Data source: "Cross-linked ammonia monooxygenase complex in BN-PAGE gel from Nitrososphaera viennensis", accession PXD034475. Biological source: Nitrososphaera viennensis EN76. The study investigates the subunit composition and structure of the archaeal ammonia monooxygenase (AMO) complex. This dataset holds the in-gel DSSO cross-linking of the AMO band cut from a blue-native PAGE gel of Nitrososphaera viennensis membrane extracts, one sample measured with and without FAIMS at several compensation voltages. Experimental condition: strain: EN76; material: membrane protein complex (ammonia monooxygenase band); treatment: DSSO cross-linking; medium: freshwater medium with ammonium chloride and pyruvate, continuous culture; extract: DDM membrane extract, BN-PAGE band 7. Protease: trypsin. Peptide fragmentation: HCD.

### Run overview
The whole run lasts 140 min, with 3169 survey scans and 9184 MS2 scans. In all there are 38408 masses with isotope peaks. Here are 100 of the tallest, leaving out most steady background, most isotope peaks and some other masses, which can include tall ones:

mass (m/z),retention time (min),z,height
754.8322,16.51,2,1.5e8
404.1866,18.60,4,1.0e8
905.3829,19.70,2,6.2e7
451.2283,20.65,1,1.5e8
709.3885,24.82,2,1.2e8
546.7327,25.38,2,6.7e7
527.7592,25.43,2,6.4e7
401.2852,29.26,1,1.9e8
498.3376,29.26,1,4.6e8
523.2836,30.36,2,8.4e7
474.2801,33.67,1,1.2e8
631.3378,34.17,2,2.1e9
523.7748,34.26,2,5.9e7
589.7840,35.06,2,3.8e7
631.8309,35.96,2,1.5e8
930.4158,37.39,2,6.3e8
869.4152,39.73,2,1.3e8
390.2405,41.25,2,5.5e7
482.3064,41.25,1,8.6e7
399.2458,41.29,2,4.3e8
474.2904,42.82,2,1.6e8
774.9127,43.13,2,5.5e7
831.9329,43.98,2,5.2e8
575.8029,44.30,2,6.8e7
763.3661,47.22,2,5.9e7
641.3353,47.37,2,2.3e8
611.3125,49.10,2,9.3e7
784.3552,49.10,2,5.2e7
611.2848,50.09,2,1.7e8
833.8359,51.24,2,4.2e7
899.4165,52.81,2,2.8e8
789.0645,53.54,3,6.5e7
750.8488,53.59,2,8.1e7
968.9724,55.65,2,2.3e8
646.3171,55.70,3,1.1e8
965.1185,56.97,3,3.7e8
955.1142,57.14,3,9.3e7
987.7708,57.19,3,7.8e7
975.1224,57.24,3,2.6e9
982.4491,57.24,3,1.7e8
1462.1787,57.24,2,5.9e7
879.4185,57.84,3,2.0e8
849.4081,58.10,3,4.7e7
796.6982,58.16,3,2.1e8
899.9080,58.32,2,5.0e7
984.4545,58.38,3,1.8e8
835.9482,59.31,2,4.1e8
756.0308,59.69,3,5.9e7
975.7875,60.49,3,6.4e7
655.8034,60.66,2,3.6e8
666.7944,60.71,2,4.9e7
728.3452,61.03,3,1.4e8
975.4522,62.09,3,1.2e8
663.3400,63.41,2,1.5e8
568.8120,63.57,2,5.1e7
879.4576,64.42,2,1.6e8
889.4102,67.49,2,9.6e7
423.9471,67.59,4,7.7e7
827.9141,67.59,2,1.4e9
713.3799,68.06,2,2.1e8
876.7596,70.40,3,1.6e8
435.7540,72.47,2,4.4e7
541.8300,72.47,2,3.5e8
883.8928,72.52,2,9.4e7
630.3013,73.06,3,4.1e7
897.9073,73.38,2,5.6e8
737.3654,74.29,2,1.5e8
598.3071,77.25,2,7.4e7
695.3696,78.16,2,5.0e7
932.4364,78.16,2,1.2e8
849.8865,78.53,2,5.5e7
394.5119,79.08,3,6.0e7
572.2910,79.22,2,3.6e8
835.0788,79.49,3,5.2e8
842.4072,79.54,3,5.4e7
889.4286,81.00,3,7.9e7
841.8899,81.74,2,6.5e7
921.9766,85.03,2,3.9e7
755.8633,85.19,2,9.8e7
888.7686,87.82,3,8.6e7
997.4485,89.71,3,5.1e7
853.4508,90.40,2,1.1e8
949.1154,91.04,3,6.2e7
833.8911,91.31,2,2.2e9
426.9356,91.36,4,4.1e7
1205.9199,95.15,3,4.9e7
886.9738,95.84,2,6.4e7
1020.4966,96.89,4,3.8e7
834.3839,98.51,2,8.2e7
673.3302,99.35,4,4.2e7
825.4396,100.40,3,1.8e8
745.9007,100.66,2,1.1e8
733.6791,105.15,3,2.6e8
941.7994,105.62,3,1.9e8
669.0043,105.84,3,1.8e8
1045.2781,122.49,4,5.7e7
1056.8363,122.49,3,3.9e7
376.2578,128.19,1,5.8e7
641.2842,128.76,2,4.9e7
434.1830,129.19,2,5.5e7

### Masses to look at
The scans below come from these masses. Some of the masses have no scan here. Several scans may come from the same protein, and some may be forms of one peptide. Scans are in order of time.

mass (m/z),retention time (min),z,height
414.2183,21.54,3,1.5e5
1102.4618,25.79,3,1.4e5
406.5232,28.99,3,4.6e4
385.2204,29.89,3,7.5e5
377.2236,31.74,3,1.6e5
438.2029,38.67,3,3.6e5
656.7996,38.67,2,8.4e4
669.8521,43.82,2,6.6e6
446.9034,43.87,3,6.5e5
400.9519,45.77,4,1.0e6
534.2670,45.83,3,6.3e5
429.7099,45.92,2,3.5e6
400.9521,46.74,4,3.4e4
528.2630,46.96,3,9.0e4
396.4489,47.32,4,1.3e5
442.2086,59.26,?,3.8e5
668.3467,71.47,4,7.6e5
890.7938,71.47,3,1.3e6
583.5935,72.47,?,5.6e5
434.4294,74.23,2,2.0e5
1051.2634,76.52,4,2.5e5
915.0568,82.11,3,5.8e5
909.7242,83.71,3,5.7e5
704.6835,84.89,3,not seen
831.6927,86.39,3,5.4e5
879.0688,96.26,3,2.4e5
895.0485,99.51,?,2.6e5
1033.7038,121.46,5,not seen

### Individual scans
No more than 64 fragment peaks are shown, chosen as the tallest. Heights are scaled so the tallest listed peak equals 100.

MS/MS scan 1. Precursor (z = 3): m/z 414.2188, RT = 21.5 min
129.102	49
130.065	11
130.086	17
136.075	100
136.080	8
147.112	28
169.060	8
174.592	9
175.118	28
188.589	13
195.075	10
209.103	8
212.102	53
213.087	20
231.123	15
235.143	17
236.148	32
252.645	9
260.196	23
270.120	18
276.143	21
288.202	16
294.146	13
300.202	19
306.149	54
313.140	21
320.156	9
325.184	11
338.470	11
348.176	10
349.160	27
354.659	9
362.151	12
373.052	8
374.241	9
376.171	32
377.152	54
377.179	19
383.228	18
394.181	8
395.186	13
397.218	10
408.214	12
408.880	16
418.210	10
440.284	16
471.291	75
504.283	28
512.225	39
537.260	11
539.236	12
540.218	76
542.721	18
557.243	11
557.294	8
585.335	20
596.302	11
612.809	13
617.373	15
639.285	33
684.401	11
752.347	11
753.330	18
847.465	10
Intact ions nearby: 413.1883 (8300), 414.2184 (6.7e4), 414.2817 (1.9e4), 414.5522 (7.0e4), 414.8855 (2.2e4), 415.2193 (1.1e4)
Fragment assignments:
* 147.11 = y1 +K
* 260.20 = y2 +I
* 374.24 = y3 +N
* 471.29 = y4 +P
* 236.15 = y4²⁺
* 585.34 = y5 +N
* 684.40 = y6 +V
* 847.47 = y7 +Y
* 394.18 = b4
* 557.24 = b5 +Y
* 129.10 = y1-H2O
* 130.09 = y1-NH3
* 169.06 = b2-NH3
* 376.17 = b4-H2O
* 377.15 = b4-NH3
* 188.59 = b4-H2O²⁺
* 539.24 = b5-H2O
* 540.22 = b5-NH3
* 270.12 = b5-H2O²⁺
* 639.29 = b6-NH3
* 752.35 = b7-H2O
* 753.33 = b7-NH3
* 408.21 = p-H2O³⁺
* 209.10 = AH internal
* 212.10 = NP internal
* 325.18 = PNI internal
* 377.18 = YVN internal
* 136.08 = Imm-Y
Putative IDs: {"QGAHYVNPNIK": "almost certain, 99%"}
Source protein: Putative ABC uptake transporter, substrate-binding protein/surface lipoprotein (NVIE_015900, A0A060HRL8)

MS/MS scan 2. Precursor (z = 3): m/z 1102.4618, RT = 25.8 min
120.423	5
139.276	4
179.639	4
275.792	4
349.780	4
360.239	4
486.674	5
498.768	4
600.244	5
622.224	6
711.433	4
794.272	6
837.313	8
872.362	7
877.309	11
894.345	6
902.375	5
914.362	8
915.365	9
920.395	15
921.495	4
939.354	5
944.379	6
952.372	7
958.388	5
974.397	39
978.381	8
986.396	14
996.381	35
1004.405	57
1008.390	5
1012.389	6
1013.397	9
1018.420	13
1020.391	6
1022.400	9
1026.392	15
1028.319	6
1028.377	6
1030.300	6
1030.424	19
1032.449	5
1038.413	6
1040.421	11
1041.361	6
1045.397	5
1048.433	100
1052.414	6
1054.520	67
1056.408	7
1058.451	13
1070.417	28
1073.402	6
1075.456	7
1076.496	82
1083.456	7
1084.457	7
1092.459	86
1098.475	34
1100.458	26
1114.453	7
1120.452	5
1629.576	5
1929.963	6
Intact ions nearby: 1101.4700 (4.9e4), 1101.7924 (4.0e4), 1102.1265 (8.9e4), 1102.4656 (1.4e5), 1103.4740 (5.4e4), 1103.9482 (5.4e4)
Fragment assignments: nothing assigned
Putative IDs: none found

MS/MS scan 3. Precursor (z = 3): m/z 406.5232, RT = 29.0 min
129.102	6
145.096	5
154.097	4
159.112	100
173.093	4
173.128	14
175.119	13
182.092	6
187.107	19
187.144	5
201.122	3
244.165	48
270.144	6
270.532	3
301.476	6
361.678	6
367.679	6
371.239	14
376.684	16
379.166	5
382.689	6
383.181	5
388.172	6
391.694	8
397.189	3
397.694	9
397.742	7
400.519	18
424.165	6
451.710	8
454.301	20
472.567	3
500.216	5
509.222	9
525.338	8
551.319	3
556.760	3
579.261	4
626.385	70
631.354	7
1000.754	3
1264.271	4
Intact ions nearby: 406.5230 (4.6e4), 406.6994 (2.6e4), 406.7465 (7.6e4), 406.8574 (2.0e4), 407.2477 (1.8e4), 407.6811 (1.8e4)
Fragment assignments: nothing assigned
Putative IDs: no reliable match

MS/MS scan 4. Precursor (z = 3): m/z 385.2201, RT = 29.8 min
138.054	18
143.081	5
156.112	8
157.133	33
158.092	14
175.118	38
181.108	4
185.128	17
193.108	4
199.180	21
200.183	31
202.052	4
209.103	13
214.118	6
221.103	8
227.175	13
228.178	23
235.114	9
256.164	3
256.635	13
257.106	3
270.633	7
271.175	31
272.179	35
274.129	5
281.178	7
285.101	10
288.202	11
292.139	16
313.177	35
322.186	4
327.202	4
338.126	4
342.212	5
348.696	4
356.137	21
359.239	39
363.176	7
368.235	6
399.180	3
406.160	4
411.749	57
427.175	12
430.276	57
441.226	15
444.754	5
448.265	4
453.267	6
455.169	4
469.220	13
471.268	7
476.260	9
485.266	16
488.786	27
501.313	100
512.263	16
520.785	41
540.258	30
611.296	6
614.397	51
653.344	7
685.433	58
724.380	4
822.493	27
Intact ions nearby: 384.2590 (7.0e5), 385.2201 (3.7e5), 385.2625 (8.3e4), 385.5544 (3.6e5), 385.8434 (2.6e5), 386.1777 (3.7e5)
Fragment assignments:
* 175.12 = y1 +R
* 288.20 = y2 +I
* 359.24 = y3 +A
* 430.28 = y4 +A
* 501.31 = y5 +A
* 614.40 = y6 +I
* 685.43 = y7 +A
* 822.49 = y8 +H
* 411.75 = y8²⁺
* 485.27 = y9²⁺ +M(+15.99)
* 520.79 = y10²⁺ +A
* 185.13 = b2 +LA
* 469.22 = b4 +M(+15.99)H
* 235.11 = b4²⁺
* 540.26 = b5 +A
* 270.63 = b5²⁺
* 653.34 = b6 +I
* 724.38 = b7 +A
* 158.09 = y1-NH3
* 271.18 = y2-NH3
* 342.21 = y3-NH3
* 453.27 = y9-CH4SO²⁺
* 488.79 = y10-CH4SO²⁺
* 476.26 = b5-CH4SO
* 157.13 = a2
* 441.23 = a4
* 512.26 = a5
* 143.08 = AA internal
* 181.11 = HA-CO internal
* 209.10 = HA internal
* 214.12 = AAA internal
* 256.16 = AIA internal
* 257.11 = M(+15.99)H-CO internal
* 285.10 = M(+15.99)H internal
* 322.19 = HAI internal
* 327.20 = AIAA internal
* 356.14 = AM(+15.99)H internal
* 427.18 = AM(+15.99)HA internal
Putative IDs: {"LAM(+15.99)HAIAAAIR": "almost certain, 99%"}
Source protein: Proteasome subunit beta (psmB2, A0A060HI51)

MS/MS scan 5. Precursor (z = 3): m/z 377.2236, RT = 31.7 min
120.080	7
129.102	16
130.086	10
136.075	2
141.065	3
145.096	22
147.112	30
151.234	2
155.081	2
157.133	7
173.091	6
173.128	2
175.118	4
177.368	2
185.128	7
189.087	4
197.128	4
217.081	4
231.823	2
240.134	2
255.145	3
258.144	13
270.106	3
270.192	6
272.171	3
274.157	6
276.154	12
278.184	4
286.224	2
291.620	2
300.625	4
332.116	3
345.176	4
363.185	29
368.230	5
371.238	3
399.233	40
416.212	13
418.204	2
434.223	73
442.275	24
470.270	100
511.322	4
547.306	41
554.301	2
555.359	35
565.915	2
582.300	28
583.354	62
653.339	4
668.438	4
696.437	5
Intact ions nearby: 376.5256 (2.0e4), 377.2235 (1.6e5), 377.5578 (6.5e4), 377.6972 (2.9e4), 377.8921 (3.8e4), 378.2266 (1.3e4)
Fragment assignments:
* 147.11 = y1 +K
* 276.15 = y2 +E
* 363.19 = y3 +S
* 434.22 = y4 +A
* 547.31 = y5 +I
* 274.16 = y5²⁺
* 270.19 = b2 +RI
* 399.23 = b3 +E
* 470.27 = b4 +A
* 583.35 = b5 +I
* 696.44 = b6 +I
* 129.10 = y1-H2O
* 130.09 = y1-NH3
* 258.14 = y2-H2O
* 345.18 = y3-H2O
* 173.09 = y3-H2O²⁺
* 416.21 = y4-H2O
* 371.24 = a3
* 442.28 = a4
* 555.36 = a5
* 668.44 = a6
* 157.13 = AI-CO internal
* 185.13 = AI internal
* 189.09 = SE-CO internal
* 217.08 = SE internal
Putative IDs: {"RIEAIIASEK": "almost certain, 99%"}
Source protein: Nitrogen regulatory protein P-II (NVIE_013340, A0A060HPU0)

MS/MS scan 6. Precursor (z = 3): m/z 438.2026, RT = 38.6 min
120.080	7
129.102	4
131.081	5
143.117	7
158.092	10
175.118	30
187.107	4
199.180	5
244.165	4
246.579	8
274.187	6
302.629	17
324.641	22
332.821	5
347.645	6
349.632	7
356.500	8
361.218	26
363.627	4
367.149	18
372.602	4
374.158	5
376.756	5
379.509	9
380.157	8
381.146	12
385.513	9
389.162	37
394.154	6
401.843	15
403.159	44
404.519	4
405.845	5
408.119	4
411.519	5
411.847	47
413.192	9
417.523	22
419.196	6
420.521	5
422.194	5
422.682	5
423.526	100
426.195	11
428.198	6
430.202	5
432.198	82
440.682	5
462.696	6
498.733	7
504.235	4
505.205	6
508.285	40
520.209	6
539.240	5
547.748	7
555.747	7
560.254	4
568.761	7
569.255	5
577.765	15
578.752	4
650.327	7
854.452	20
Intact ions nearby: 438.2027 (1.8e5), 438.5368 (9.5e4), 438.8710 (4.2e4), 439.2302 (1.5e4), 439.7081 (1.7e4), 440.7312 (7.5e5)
Fragment assignments:
* 175.12 = y1 +R
* 274.19 = y2 +V
* 361.22 = y3 +S
* 508.29 = y4 +F
* 430.20 = y7²⁺ +LAE(+37.95)
* 498.73 = y8²⁺ +H
* 356.50 = y9³⁺ +A
* 577.77 = y10²⁺ +S
* 385.51 = y10³⁺
* 419.20 = y11³⁺ +T
* 403.16 = b8²⁺
* 520.21 = b10²⁺ +FS
* 158.09 = y1-NH3
* 568.76 = y10-H2O²⁺
* 569.26 = y10-NH3²⁺
* 394.15 = b8-H2O²⁺
* 131.08 = a2
* 432.20 = p-H2O³⁺
* 120.08 = Imm-F
Putative IDs: {"GTSAHLAEFSVR + a calcium ion in place of two protons (+37.947 Da) (site open)": "highly likely, 90%"}
Source protein: Nitrogen regulatory protein P-II (NVIE_013340, A0A060HPU0)

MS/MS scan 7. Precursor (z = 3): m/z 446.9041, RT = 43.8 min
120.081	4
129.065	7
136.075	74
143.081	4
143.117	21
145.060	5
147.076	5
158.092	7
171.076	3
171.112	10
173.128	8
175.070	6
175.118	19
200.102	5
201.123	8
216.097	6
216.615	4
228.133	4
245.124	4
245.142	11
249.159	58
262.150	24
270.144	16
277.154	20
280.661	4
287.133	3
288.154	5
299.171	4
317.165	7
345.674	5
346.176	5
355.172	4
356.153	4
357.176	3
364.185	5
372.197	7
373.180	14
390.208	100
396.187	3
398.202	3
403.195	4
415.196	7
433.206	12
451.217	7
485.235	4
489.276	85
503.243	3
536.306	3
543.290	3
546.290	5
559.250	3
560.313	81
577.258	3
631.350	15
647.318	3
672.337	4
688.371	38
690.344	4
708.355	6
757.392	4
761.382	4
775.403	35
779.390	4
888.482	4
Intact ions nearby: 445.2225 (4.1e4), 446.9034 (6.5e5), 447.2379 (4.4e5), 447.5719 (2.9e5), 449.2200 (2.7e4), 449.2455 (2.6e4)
Fragment assignments:
* 175.12 = y1 +R
* 262.15 = y2 +S
* 390.21 = y3 +Q
* 489.28 = y4 +V
* 245.14 = y4²⁺
* 560.31 = y5 +A
* 280.66 = y5²⁺
* 631.35 = y6 +A
* 688.37 = y7 +G
* 775.40 = y8 +S
* 888.48 = y9 +L
* 277.15 = b2 +YI
* 364.19 = b3 +S
* 451.22 = b4 +S
* 708.36 = b7 +LSG
* 779.39 = b8 +A
* 158.09 = y1-NH3
* 245.12 = y2-NH3
* 372.20 = y3-H2O
* 373.18 = y3-NH3
* 543.29 = y5-NH3
* 757.39 = y8-H2O
* 346.18 = b3-H2O
* 433.21 = b4-H2O
* 546.29 = b5-H2O
* 690.34 = b7-H2O
* 761.38 = b8-H2O
* 249.16 = a2
* 129.07 = GA internal
* 143.08 = AA internal
* 143.12 = AV-CO internal
* 145.06 = SG internal
* 147.08 = SS-CO internal
* 171.11 = AV internal
* 173.13 = IS-CO internal
* 175.07 = SS internal
* 200.10 = GAA internal
* 201.12 = IS internal
* 216.10 = QS internal
* 228.13 = VQ internal
* 270.14 = ISS-H2O internal
* 287.13 = SGAA internal
* 288.15 = ISS internal
* 299.17 = AVQ internal
* 136.08 = Imm-Y
Putative IDs: {"YISSLSGAAVQSR": "almost certain, 99%"}
Source protein: DUF2070-domain containing protein (NVIE_001540, A0A060HFG8)

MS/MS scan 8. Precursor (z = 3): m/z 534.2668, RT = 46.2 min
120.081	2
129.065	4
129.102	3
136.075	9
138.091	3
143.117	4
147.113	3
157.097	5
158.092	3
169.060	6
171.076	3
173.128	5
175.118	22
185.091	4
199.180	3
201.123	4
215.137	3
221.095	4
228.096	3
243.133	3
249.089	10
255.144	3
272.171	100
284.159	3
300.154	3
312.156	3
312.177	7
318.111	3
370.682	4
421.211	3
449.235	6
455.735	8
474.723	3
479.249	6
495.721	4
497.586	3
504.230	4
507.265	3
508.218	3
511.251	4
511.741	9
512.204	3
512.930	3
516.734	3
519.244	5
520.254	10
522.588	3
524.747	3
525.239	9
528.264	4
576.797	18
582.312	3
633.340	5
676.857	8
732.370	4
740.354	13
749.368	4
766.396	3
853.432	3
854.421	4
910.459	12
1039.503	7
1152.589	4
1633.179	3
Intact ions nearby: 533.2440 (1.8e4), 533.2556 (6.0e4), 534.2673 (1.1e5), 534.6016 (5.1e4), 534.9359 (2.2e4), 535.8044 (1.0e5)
Fragment assignments:
* 175.12 = y1 +R
* 312.18 = y2 +H
* 449.24 = y3 +H
* 740.35 = y5 +YQ
* 370.68 = y5²⁺
* 853.43 = y6 +I
* 910.46 = y7 +G
* 455.74 = y7²⁺
* 1039.50 = y8 +E
* 520.25 = y8²⁺
* 1152.59 = y9 +L
* 576.80 = y9²⁺
* 633.34 = y10²⁺ +I
* 676.86 = y11²⁺ +S
* 249.09 = b2 +M(+15.99)T
* 158.09 = y1-NH3
* 511.25 = y8-H2O²⁺
* 511.74 = y8-NH3²⁺
* 185.09 = b2-CH4SO
* 318.11 = b3-H2O
* 221.10 = a2
* 512.93 = p-CH4SO³⁺
* 528.26 = p-H2O³⁺
* 173.13 = SI-CO internal
* 201.12 = SI internal
* 215.14 = LE-CO internal
* 243.13 = LE internal
* 300.15 = LEG internal
* 136.08 = Imm-Y
Putative IDs: {"M(+15.99)TSILEGIYQHHR": "almost certain, 99%"}
Source protein: ABC-1 domain-containing protein (NVIE_027970, A0A060HKN0)

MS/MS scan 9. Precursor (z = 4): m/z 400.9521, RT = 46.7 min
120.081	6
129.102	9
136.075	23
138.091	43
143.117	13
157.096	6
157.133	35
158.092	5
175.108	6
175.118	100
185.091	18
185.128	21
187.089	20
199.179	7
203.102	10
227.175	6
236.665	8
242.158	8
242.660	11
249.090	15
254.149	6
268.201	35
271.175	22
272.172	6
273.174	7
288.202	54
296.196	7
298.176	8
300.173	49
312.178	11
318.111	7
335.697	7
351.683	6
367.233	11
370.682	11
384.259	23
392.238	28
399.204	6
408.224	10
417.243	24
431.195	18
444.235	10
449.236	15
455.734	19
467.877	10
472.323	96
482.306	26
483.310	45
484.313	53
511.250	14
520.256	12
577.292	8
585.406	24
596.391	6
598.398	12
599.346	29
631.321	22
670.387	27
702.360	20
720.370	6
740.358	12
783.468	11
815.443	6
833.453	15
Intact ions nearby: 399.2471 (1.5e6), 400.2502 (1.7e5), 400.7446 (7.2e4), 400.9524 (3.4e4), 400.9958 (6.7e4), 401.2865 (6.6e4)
The same neutral mass as scan 8, in a different charge state. Recurring here: that scan's b2, y1, y2, y3, y5, y5²⁺, y7²⁺ and y8²⁺.
Fragment assignments:
* 175.12 = y1 +R
* 312.18 = y2 +H
* 449.24 = y3 +H
* 577.29 = y4 +Q
* 740.36 = y5 +Y
* 370.68 = y5²⁺
* 455.73 = y7²⁺ +GI
* 520.26 = y8²⁺ +E
* 249.09 = b2 +M(+15.99)T
* 158.09 = y1-NH3
* 511.25 = y8-H2O²⁺
* 185.09 = b2-CH4SO
* 318.11 = b3-H2O
* 431.20 = b4-H2O
* 136.08 = Imm-Y
Putative IDs: {"M(+15.99)TSILEGIYQHHR": "almost certain, 99%"}
Source protein: ABC-1 domain-containing protein (NVIE_027970, A0A060HKN0)

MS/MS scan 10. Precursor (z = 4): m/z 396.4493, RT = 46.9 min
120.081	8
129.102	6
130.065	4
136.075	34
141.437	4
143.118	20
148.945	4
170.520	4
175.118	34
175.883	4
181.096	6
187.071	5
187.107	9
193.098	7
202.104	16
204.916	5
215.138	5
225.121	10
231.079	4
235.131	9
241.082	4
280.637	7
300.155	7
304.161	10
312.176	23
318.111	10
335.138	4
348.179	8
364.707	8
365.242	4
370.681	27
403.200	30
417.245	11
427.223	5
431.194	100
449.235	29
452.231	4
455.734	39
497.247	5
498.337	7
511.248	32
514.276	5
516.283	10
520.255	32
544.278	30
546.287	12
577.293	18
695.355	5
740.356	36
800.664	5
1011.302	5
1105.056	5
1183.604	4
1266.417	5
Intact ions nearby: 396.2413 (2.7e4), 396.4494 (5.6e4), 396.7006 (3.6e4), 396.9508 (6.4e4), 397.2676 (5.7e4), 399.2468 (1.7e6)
Compared with scan 8, this peptide measures about 18.01 Da lighter. The peaks in common include scan 8's y1, y2, y3, y5, y5²⁺, y7²⁺ and y8²⁺. Shifted by that mass: scan 8's b2 to 231.08.
Fragment assignments:
* 175.12 = y1 +R
* 312.18 = y2 +H
* 449.24 = y3 +H
* 225.12 = y3²⁺
* 577.29 = y4 +Q
* 740.36 = y5 +Y
* 370.68 = y5²⁺
* 427.22 = y6²⁺ +I
* 455.73 = y7²⁺ +G
* 304.16 = y7³⁺
* 520.26 = y8²⁺ +E
* 231.08 = b2 +M(+15.99)T(-18.01)
* 318.11 = b3 +S
* 431.19 = b4 +I
* 544.28 = b5 +L
* 280.64 = y4-NH3²⁺
* 511.25 = y8-H2O²⁺
* 403.20 = a4
* 516.28 = a5
* 187.07 = EG internal
* 300.16 = LEG internal
* 136.08 = Imm-Y
Putative IDs: {"M(+15.99)T(-18.01)SILEGIYQHHR": "about even, 55%", "M(+15.99)TSILE(-18.01)GIYQHHR": "less likely, 20%", "M(+15.99)TS(-18.01)ILEGIYQHHR": "less likely, 15%"}
Source protein: ABC-1 domain-containing protein (NVIE_027970, A0A060HKN0)

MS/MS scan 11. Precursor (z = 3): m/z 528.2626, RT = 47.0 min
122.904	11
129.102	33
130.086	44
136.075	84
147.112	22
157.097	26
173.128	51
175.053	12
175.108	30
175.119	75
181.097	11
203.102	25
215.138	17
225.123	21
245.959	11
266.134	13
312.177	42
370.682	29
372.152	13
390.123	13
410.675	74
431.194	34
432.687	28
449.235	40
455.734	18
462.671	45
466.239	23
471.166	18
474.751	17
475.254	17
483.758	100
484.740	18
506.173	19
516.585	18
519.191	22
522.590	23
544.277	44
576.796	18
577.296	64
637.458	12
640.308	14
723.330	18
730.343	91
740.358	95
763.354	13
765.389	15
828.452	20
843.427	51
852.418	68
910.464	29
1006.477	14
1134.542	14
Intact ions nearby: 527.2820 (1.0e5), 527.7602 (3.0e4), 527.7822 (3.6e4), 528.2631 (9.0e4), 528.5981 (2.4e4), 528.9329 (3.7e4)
Compared with scan 8, this peptide measures about 18.01 Da lighter. Shared peaks include that scan's y1, y2, y3, y5, y5²⁺, y7, y7²⁺ and y9²⁺.
Fragment assignments:
* 175.12 = y1 +R
* 312.18 = y2 +H
* 449.24 = y3 +H
* 225.12 = y3²⁺
* 577.30 = y4 +Q
* 740.36 = y5 +Y
* 370.68 = y5²⁺
* 910.46 = y7 +GI
* 455.73 = y7²⁺
* 576.80 = y9²⁺ +LE
* 431.19 = b4
* 544.28 = b5 +L
* 730.34 = b7 +EG
* 843.43 = b8 +I
* 1006.48 = b9 +Y
* 1134.54 = b10 +Q
* 723.33 = y5-NH3
* 522.59 = p-NH3³⁺
* 136.08 = Imm-Y
Putative IDs: {"M(+15.99)T(-18.01)SILEGIYQHHR": "about even, 50%", "M(+15.99)TS(-18.01)ILEGIYQHHR": "less likely, 35%"}
Source protein: ABC-1 domain-containing protein (NVIE_027970, A0A060HKN0)

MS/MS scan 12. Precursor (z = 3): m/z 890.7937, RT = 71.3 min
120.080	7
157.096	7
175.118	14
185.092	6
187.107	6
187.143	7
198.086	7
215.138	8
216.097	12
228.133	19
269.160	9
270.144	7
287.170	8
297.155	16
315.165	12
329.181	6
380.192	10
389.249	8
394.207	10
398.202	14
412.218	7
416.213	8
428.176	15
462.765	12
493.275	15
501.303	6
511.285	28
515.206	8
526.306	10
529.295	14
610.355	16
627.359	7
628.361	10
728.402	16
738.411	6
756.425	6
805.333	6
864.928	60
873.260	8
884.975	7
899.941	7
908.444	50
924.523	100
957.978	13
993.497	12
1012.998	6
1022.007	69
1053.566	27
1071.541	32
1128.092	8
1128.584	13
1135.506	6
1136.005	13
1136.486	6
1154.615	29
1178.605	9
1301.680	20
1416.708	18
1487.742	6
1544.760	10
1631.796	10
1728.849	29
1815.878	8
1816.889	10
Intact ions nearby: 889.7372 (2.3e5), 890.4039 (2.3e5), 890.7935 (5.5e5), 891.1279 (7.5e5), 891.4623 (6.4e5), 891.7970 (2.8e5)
Fragment assignments:
* 175.12 = y1 +R
* 389.25 = y3 +TI
* 526.31 = y4 +H
* 627.36 = y5 +T
* 728.40 = y6 +T
* 924.52 = y8 +PV
* 462.77 = y8²⁺
* 1053.57 = y9 +E
* 1154.62 = y10 +T
* 1301.68 = y11 +F
* 1416.71 = y12 +D
* 1487.74 = y13 +A
* 1544.76 = y14 +G
* 1631.80 = y15 +S
* 1728.85 = y16 +P
* 864.93 = y16²⁺
* 1815.88 = y17 +S
* 908.44 = y17²⁺
* 957.98 = y18²⁺ +V
* 993.50 = y19²⁺ +A
* 1022.01 = y20²⁺ +G
* 1071.54 = y21²⁺ +V
* 1128.09 = y22²⁺ +L
* 1178.61 = y23²⁺ +T
* 216.10 = b3 +AGS
* 315.17 = b4 +V
* 416.21 = b5 +T
* 529.30 = b6 +L
* 628.36 = b7 +V
* 756.43 = b9 +GA
* 1013.00 = y20-H2O²⁺
* 198.09 = b3-H2O
* 297.16 = b4-H2O
* 398.20 = b5-H2O
* 511.29 = b6-H2O
* 610.36 = b7-H2O
* 738.41 = b9-H2O
* 287.17 = a4
* 501.30 = a6
* 157.10 = VG internal
* 185.09 = SP internal
* 187.11 = SV internal
* 187.14 = TL-CO internal
* 215.14 = TL internal
* 228.13 = VGA internal
* 428.18 = PSGAD internal
* 120.08 = Imm-F
* 1128.58 = y22²⁺+i
* 1816.89 = y17+i
Putative IDs: {"AGSVTLVGAVSPSGADFTEPVTTHTIR": "almost certain, 99%"}
Source protein: A-type ATP synthase subunit A (atpA, A0A060HN08)

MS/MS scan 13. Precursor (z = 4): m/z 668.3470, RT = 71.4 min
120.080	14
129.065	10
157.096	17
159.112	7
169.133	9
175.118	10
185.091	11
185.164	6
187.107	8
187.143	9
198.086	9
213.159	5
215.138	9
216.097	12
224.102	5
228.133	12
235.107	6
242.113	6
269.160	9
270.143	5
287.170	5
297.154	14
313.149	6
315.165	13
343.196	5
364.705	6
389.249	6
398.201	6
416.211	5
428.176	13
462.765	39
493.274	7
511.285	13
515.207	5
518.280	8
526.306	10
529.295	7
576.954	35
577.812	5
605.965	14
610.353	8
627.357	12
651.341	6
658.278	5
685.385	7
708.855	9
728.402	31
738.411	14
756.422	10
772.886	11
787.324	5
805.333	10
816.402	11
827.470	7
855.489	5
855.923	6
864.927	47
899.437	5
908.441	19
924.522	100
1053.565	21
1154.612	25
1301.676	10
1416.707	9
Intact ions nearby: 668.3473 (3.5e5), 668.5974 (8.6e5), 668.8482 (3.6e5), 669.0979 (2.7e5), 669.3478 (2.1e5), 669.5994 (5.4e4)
The same neutral mass as scan 12, at another charge and at about the same time. Shared peaks include that scan's y8, y8²⁺, y9, y10, y11, y12, y16²⁺ and y17²⁺.
Fragment assignments:
* 175.12 = y1 +R
* 389.25 = y3 +TI
* 526.31 = y4 +H
* 627.36 = y5 +T
* 728.40 = y6 +T
* 364.71 = y6²⁺
* 827.47 = y7 +V
* 924.52 = y8 +P
* 462.77 = y8²⁺
* 1053.57 = y9 +E
* 1154.61 = y10 +T
* 577.81 = y10²⁺
* 1301.68 = y11 +F
* 651.34 = y11²⁺
* 1416.71 = y12 +D
* 708.86 = y12²⁺
* 772.89 = y14²⁺ +GA
* 816.40 = y15²⁺ +S
* 864.93 = y16²⁺ +P
* 576.95 = y16³⁺
* 908.44 = y17²⁺ +S
* 605.97 = y17³⁺
* 129.07 = b2 +AG
* 216.10 = b3 +S
* 315.17 = b4 +V
* 416.21 = b5 +T
* 529.30 = b6 +L
* 685.39 = b8 +VG
* 756.42 = b9 +A
* 855.49 = b10 +V
* 518.28 = y9-H2O²⁺
* 855.92 = y16-H2O²⁺
* 899.44 = y17-H2O²⁺
* 198.09 = b3-H2O
* 297.15 = b4-H2O
* 398.20 = b5-H2O
* 511.29 = b6-H2O
* 610.35 = b7-H2O
* 738.41 = b9-H2O
* 287.17 = a4
* 157.10 = VG internal
* 159.11 = SV-CO internal
* 185.09 = SP internal
* 185.16 = LV-CO internal
* 187.11 = SV internal
* 187.14 = TL-CO internal
* 213.16 = LV internal
* 215.14 = TL internal
* 224.10 = PSG-H2O internal
* 228.13 = VGA internal
* 242.11 = PSG internal
* 313.15 = PSGA internal
* 428.18 = PSGAD internal
* 120.08 = Imm-F
Putative IDs: {"AGSVTLVGAVSPSGADFTEPVTTHTIR": "almost certain, 99%"}
Source protein: A-type ATP synthase subunit A (atpA, A0A060HN08)

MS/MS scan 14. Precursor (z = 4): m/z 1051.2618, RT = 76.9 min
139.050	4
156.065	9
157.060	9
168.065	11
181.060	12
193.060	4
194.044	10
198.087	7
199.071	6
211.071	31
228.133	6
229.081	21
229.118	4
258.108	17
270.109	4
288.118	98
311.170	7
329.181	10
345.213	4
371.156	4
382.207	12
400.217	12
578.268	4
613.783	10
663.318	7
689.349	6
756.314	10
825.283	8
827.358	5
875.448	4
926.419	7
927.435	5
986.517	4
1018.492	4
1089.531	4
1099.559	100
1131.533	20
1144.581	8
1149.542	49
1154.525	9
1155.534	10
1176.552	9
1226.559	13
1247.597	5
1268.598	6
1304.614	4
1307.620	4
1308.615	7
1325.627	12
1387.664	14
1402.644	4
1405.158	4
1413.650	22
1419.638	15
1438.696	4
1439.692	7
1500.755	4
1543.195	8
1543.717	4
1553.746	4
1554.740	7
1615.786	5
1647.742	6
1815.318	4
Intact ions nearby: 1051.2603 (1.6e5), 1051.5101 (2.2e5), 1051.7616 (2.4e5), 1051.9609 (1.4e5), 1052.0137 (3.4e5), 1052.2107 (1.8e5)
Fragment assignments: nothing assigned
Putative IDs: no peptide assigned

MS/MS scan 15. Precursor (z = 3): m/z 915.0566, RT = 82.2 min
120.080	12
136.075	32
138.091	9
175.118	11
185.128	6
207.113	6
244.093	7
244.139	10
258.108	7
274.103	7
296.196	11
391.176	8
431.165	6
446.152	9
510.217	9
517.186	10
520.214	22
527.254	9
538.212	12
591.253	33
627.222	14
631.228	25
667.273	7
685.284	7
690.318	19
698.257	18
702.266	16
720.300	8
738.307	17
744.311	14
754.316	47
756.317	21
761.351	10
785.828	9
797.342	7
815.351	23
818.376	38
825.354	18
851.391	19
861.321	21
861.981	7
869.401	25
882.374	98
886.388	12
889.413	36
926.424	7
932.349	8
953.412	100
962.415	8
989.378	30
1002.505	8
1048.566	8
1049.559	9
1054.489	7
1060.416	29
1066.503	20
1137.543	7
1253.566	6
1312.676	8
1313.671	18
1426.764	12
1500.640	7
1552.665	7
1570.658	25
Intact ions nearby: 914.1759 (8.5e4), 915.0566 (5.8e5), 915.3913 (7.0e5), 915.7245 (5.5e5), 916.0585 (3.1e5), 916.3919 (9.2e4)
Fragment assignments:
* 175.12 = y1 +R
* 627.22 = y4 +EM(+31.99)C(+57.02)
* 698.26 = y5 +A
* 861.32 = y6 +Y
* 431.17 = y6²⁺
* 932.35 = y7 +A
* 989.38 = y8 +G
* 1060.42 = y9 +A
* 744.31 = y13²⁺
* 538.21 = b5
* 685.28 = b6 +F
* 756.32 = b7 +A
* 869.40 = b8 +L
* 926.42 = b9 +G
* 1054.49 = b11 +GA
* 1570.66 = b16
* 667.27 = b6-H2O
* 738.31 = b7-H2O
* 851.39 = b8-H2O
* 1552.67 = b16-H2O
* 510.22 = a5
* 274.10 = SEG internal
* 446.15 = SDQD internal
* 120.08 = Imm-F
* 136.08 = Imm-Y
Putative IDs: {"TSEGYFALGGASDQDAIAGAYAEM(+31.99)C(+57.02)R": "highly likely, 90%"}
Source protein: DUF2070-domain containing protein (NVIE_001540, A0A060HFG8)

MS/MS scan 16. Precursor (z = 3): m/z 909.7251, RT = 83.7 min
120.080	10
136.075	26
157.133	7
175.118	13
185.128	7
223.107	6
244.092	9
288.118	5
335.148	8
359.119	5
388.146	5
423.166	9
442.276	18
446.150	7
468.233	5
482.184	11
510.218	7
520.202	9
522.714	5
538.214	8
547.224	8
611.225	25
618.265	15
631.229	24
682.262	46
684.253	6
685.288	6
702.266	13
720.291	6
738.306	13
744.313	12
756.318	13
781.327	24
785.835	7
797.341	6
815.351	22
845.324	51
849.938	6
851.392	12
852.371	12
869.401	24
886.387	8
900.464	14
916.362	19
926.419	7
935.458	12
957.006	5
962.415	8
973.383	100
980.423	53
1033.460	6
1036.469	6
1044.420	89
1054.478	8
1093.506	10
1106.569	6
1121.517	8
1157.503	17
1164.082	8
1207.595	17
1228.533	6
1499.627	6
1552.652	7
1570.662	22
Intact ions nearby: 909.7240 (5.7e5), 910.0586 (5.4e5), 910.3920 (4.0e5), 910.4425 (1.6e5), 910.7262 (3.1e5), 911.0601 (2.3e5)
Against scan 15, the neutral mass is about 15.99 Da lighter. The peaks in common include scan 15's b5, b7, b8, b9, b11, b16 and y1. Shifted by that mass, divided by the ion's charge: scan 15's y4 to 611.23, y5 to 682.26, y6 to 845.32, y6²⁺ to 423.17, y7 to 916.36.
Fragment assignments:
* 175.12 = y1 +R
* 335.15 = y2 +C(+57.02)
* 482.18 = y3 +M(+15.99)
* 611.23 = y4 +E
* 682.26 = y5 +A
* 845.32 = y6 +Y
* 423.17 = y6²⁺
* 916.36 = y7 +A
* 973.38 = y8 +G
* 1044.42 = y9 +A
* 522.71 = y9²⁺
* 1157.50 = y10 +I
* 1228.53 = y11 +A
* 538.21 = b5
* 756.32 = b7 +FA
* 869.40 = b8 +L
* 926.42 = b9 +G
* 1054.48 = b11 +GA
* 1499.63 = b15
* 1570.66 = b16 +A
* 547.22 = y4-CH4SO
* 618.27 = y5-CH4SO
* 781.33 = y6-CH4SO
* 980.42 = y9-CH4SO
* 1093.51 = y10-CH4SO
* 520.20 = b5-H2O
* 738.31 = b7-H2O
* 851.39 = b8-H2O
* 1036.47 = b11-H2O
* 1552.65 = b16-H2O
* 510.22 = a5
* 157.13 = AL-CO internal
* 185.13 = AL internal
* 244.09 = DQ internal
* 359.12 = DQD internal
* 446.15 = SDQD internal
* 120.08 = Imm-F
* 136.08 = Imm-Y
Putative IDs: {"TSEGYFALGGASDQDAIAGAYAEM(+15.99)C(+57.02)R": "almost certain, 99%"}
Source protein: DUF2070-domain containing protein (NVIE_001540, A0A060HFG8)

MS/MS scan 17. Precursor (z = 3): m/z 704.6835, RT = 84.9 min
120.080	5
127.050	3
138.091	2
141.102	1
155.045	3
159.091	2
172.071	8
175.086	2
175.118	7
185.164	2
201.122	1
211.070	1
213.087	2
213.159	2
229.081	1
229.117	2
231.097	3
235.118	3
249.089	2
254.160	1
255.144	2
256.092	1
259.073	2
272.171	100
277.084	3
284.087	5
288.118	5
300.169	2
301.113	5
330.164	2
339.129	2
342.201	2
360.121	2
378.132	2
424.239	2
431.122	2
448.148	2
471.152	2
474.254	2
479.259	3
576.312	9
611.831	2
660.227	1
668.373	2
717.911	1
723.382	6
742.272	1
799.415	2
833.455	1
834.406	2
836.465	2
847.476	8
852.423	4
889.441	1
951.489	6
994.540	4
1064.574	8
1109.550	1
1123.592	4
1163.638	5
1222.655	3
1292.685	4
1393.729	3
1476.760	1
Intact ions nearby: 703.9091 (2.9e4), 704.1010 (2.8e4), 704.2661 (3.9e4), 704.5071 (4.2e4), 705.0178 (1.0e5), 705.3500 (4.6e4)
Fragment assignments:
* 175.12 = y1 +R
* 272.17 = y2 +P
* 847.48 = y7
* 424.24 = y7²⁺
* 994.54 = y8 +F
* 1123.59 = y9 +E
* 1222.66 = y10 +V
* 611.83 = y10²⁺
* 668.37 = y11²⁺ +L
* 717.91 = y12²⁺ +V
* 172.07 = b2 +GN
* 301.11 = b3 +E
* 448.15 = b4 +M(+15.99)
* 254.16 = y2-H2O
* 255.14 = y2-NH3
* 155.05 = b2-NH3
* 284.09 = b3-NH3
* 431.12 = b4-NH3
* 660.23 = b6-H2O
* 185.16 = VL-CO internal
* 201.12 = EV-CO internal
* 213.09 = DP internal
* 213.16 = VL internal
* 229.12 = EV internal
* 231.10 = TE internal
* 235.12 = PH internal
* 249.09 = M(+15.99)T internal
* 259.07 = EM(+15.99)-H2O internal
* 277.08 = EM(+15.99) internal
* 330.16 = TEV internal
* 342.20 = EVL internal
* 360.12 = EM(+15.99)T-H2O internal
* 378.13 = EM(+15.99)T internal
* 479.26 = HLID internal
* 576.31 = PHLID internal
* 120.08 = Imm-F
Putative IDs: {"GNEM(+15.99)TEVLVEFPHLIDPR": "almost certain, 99%"}
Source protein: A-type ATP synthase subunit A (atpA, A0A060HN08)

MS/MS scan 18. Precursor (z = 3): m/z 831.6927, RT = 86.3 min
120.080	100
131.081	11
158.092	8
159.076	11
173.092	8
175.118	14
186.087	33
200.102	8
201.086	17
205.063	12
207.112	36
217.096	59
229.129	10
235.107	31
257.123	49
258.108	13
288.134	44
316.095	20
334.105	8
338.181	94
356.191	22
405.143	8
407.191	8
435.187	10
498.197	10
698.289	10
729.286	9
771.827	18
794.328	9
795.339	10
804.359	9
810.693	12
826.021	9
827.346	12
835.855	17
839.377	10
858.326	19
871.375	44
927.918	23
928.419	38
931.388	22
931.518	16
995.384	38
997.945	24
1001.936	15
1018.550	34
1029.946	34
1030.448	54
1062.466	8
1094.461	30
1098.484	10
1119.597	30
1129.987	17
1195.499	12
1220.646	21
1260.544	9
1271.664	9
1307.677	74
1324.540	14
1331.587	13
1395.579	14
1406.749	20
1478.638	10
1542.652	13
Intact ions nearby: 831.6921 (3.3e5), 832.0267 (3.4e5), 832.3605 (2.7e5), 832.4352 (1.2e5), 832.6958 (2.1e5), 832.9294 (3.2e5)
Fragment assignments:
* 175.12 = y1 +R
* 338.18 = y2 +Y
* 729.29 = y5 +EM(+15.99)D
* 858.33 = y6 +E
* 995.38 = y7 +H
* 498.20 = y7²⁺
* 1094.46 = y8 +V
* 1195.50 = y9 +T
* 1324.54 = y10 +E
* 1395.58 = y11 +A
* 698.29 = y11²⁺
* 1542.65 = y12 +F
* 771.83 = y12²⁺
* 835.86 = y13²⁺ +Q
* 871.38 = y14²⁺ +A
* 927.92 = y15²⁺ +L
* 1029.95 = y17²⁺ +GM(+15.99)
* 1129.99 = y19²⁺ +AE
* 235.11 = b2 +FS
* 435.19 = b4 +AE
* 1098.48 = b10
* 158.09 = y1-NH3
* 794.33 = y6-CH4SO
* 931.39 = y7-CH4SO
* 1030.45 = y8-CH4SO
* 1260.54 = y10-CH4SO
* 1331.59 = y11-CH4SO
* 827.35 = y13-NH3²⁺
* 839.38 = y14-CH4SO²⁺
* 997.95 = y17-CH4SO²⁺
* 217.10 = b2-H2O
* 288.13 = b3-H2O
* 207.11 = a2
* 407.19 = a4
* 826.02 = p-NH3³⁺
* 131.08 = SA-CO internal
* 159.08 = SA internal
* 173.09 = AE-CO internal
* 200.10 = AQ internal
* 201.09 = AE internal
* 205.06 = GM(+15.99) internal
* 258.11 = AEG internal
* 316.10 = EGM(+15.99)-H2O internal
* 334.11 = EGM(+15.99) internal
* 405.14 = AEGM(+15.99) internal
* 120.08 = Imm-F
* 928.42 = y15²⁺+i
Putative IDs: {"FSAEGM(+15.99)LAQFAETVHEEM(+15.99)DYR": "almost certain, 99%"}
Source protein: ABC-1 domain-containing protein (NVIE_027970, A0A060HKN0)

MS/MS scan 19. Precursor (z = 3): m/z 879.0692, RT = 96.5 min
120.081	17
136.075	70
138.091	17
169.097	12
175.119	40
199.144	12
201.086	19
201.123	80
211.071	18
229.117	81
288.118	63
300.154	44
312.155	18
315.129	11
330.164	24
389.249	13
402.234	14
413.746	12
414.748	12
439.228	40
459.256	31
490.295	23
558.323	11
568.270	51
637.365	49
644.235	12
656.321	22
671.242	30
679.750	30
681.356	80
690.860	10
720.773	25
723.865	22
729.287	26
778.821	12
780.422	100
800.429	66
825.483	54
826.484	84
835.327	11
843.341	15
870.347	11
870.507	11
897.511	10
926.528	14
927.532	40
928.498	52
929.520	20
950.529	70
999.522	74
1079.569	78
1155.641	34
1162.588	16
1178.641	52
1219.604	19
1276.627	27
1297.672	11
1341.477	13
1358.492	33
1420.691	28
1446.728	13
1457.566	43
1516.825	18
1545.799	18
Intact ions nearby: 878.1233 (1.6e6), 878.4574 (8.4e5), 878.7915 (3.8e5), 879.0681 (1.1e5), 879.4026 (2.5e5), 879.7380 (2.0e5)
Fragment assignments:
* 175.12 = y1 +R
* 439.23 = y3 +YT
* 568.27 = y4 +E
* 681.36 = y5 +L
* 780.42 = y6 +V
* 950.53 = y8 +AV
* 1079.57 = y9 +E
* 1178.64 = y10 +V
* 644.24 = b11²⁺
* 1358.49 = b12 +A
* 679.75 = b12²⁺
* 1457.57 = b13 +V
* 729.29 = b13²⁺
* 778.82 = b14²⁺ +V
* 843.34 = b15²⁺ +E
* 1341.48 = b12-NH3
* 671.24 = b12-NH3²⁺
* 720.77 = b13-NH3²⁺
* 870.35 = b16-NH3²⁺
* 199.14 = VV internal
* 201.09 = EA internal
* 136.08 = Imm-Y
Putative IDs: {"DNNNNNYHADDAVVEAVVLEYTR": "highly likely, 90%"}
Source protein: HTH marR-type domain-containing protein (NVIE_020510, A0A060HS29)
Probably co-isolated: DLAENLSSEGAEGSGGYAQYFTTIR, charge 3, m/z 879.41; its peaks: b2 229.12, b3 300.15, y3 389.25, y4 490.30, y5 637.37, b6 656.32, y6 800.43, y8 999.52, y9 1162.59, y10 1219.60, y11 1276.63, y13 1420.69

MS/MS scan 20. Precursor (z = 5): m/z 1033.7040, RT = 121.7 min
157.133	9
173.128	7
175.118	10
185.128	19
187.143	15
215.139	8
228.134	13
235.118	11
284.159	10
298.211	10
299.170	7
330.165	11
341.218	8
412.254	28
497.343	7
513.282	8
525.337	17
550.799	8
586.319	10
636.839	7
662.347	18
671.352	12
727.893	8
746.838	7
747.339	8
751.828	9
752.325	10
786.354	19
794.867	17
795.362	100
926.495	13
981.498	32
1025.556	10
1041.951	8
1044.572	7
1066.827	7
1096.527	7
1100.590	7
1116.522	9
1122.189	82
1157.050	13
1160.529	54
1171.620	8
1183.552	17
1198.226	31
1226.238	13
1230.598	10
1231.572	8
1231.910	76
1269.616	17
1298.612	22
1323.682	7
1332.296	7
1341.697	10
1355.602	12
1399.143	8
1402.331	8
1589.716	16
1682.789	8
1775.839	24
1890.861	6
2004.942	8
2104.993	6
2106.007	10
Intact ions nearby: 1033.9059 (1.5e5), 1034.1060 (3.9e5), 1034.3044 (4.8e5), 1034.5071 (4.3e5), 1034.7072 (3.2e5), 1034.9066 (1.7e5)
Fragment assignments: nothing assigned
Putative IDs: unknown

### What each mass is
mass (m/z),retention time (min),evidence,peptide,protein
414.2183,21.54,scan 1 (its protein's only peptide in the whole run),QGAHYVNPNIK,"Putative ABC uptake transporter, substrate-binding protein/surface lipoprotein (A0A060HRL8) (rests on one peptide)"
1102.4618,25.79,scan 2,not assigned,-
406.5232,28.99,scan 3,not assigned,-
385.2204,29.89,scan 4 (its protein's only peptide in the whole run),LAM(+15.99)HAIAAAIR,psmB2 (rests on one peptide)
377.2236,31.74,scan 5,RIEAIIASEK,Nitrogen regulatory protein P-II (A0A060HPU0)
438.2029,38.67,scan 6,GTSAHLAEFSVR + a calcium ion in place of two protons (+37.947 Da) (site open),Nitrogen regulatory protein P-II (A0A060HPU0)
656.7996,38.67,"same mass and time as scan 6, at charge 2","GTSAHLAEFSVR plus a calcium ion in place of two protons (+37.947 Da), site not determined",Nitrogen regulatory protein P-II (A0A060HPU0)
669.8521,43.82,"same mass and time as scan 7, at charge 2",YISSLSGAAVQSR,DUF2070-domain containing protein (A0A060HFG8)
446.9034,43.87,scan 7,YISSLSGAAVQSR,DUF2070-domain containing protein (A0A060HFG8)
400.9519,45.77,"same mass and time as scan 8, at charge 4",M(+15.99)TSILEGIYQHHR,ABC-1 domain-containing protein (A0A060HKN0)
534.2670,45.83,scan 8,M(+15.99)TSILEGIYQHHR,ABC-1 domain-containing protein (A0A060HKN0)
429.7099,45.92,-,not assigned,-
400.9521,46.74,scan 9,M(+15.99)TSILEGIYQHHR,ABC-1 domain-containing protein (A0A060HKN0)
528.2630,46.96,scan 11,M(+15.99)T(-18.01)SILEGIYQHHR (site uncertain),ABC-1 domain-containing protein (A0A060HKN0)
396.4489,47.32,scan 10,M(+15.99)T(-18.01)SILEGIYQHHR (site uncertain),ABC-1 domain-containing protein (A0A060HKN0)
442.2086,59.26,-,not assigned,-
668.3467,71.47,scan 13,AGSVTLVGAVSPSGADFTEPVTTHTIR,atpA
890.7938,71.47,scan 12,AGSVTLVGAVSPSGADFTEPVTTHTIR,atpA
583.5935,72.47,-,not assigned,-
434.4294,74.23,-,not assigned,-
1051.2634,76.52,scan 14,not assigned,-
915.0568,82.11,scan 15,TSEGYFALGGASDQDAIAGAYAEM(+31.99)C(+57.02)R,DUF2070-domain containing protein (A0A060HFG8)
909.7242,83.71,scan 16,TSEGYFALGGASDQDAIAGAYAEM(+15.99)C(+57.02)R,DUF2070-domain containing protein (A0A060HFG8)
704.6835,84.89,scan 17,GNEM(+15.99)TEVLVEFPHLIDPR,atpA
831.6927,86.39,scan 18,FSAEGM(+15.99)LAQFAETVHEEM(+15.99)DYR,ABC-1 domain-containing protein (A0A060HKN0)
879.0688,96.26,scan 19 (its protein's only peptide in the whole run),DNNNNNYHADDAVVEAVVLEYTR,HTH marR-type domain-containing protein (A0A060HS29) (rests on one peptide)
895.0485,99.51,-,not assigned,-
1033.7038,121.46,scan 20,not assigned,-

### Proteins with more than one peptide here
- Scans 5 and 6: 2 peptides of Nitrogen regulatory protein P-II (NVIE_013340, A0A060HPU0). These scans cover residues 3-12 and 49-60 of its 115 residues.
- Scans 7, 15 and 16: 2 peptides of DUF2070-domain containing protein (NVIE_001540, A0A060HFG8). These scans cover residues 311-323 and 512-537 of its 597 residues.
- Scans 8, 9, 10, 11 and 18: 2 peptides of ABC-1 domain-containing protein (NVIE_027970, A0A060HKN0). These scans cover residues 205-225 and 422-434 of its 548 residues.
- Scans 12, 13 and 17: 2 peptides of A-type ATP synthase subunit A (atpA, A0A060HN08). These scans cover residues 266-283 and 384-410 of its 600 residues.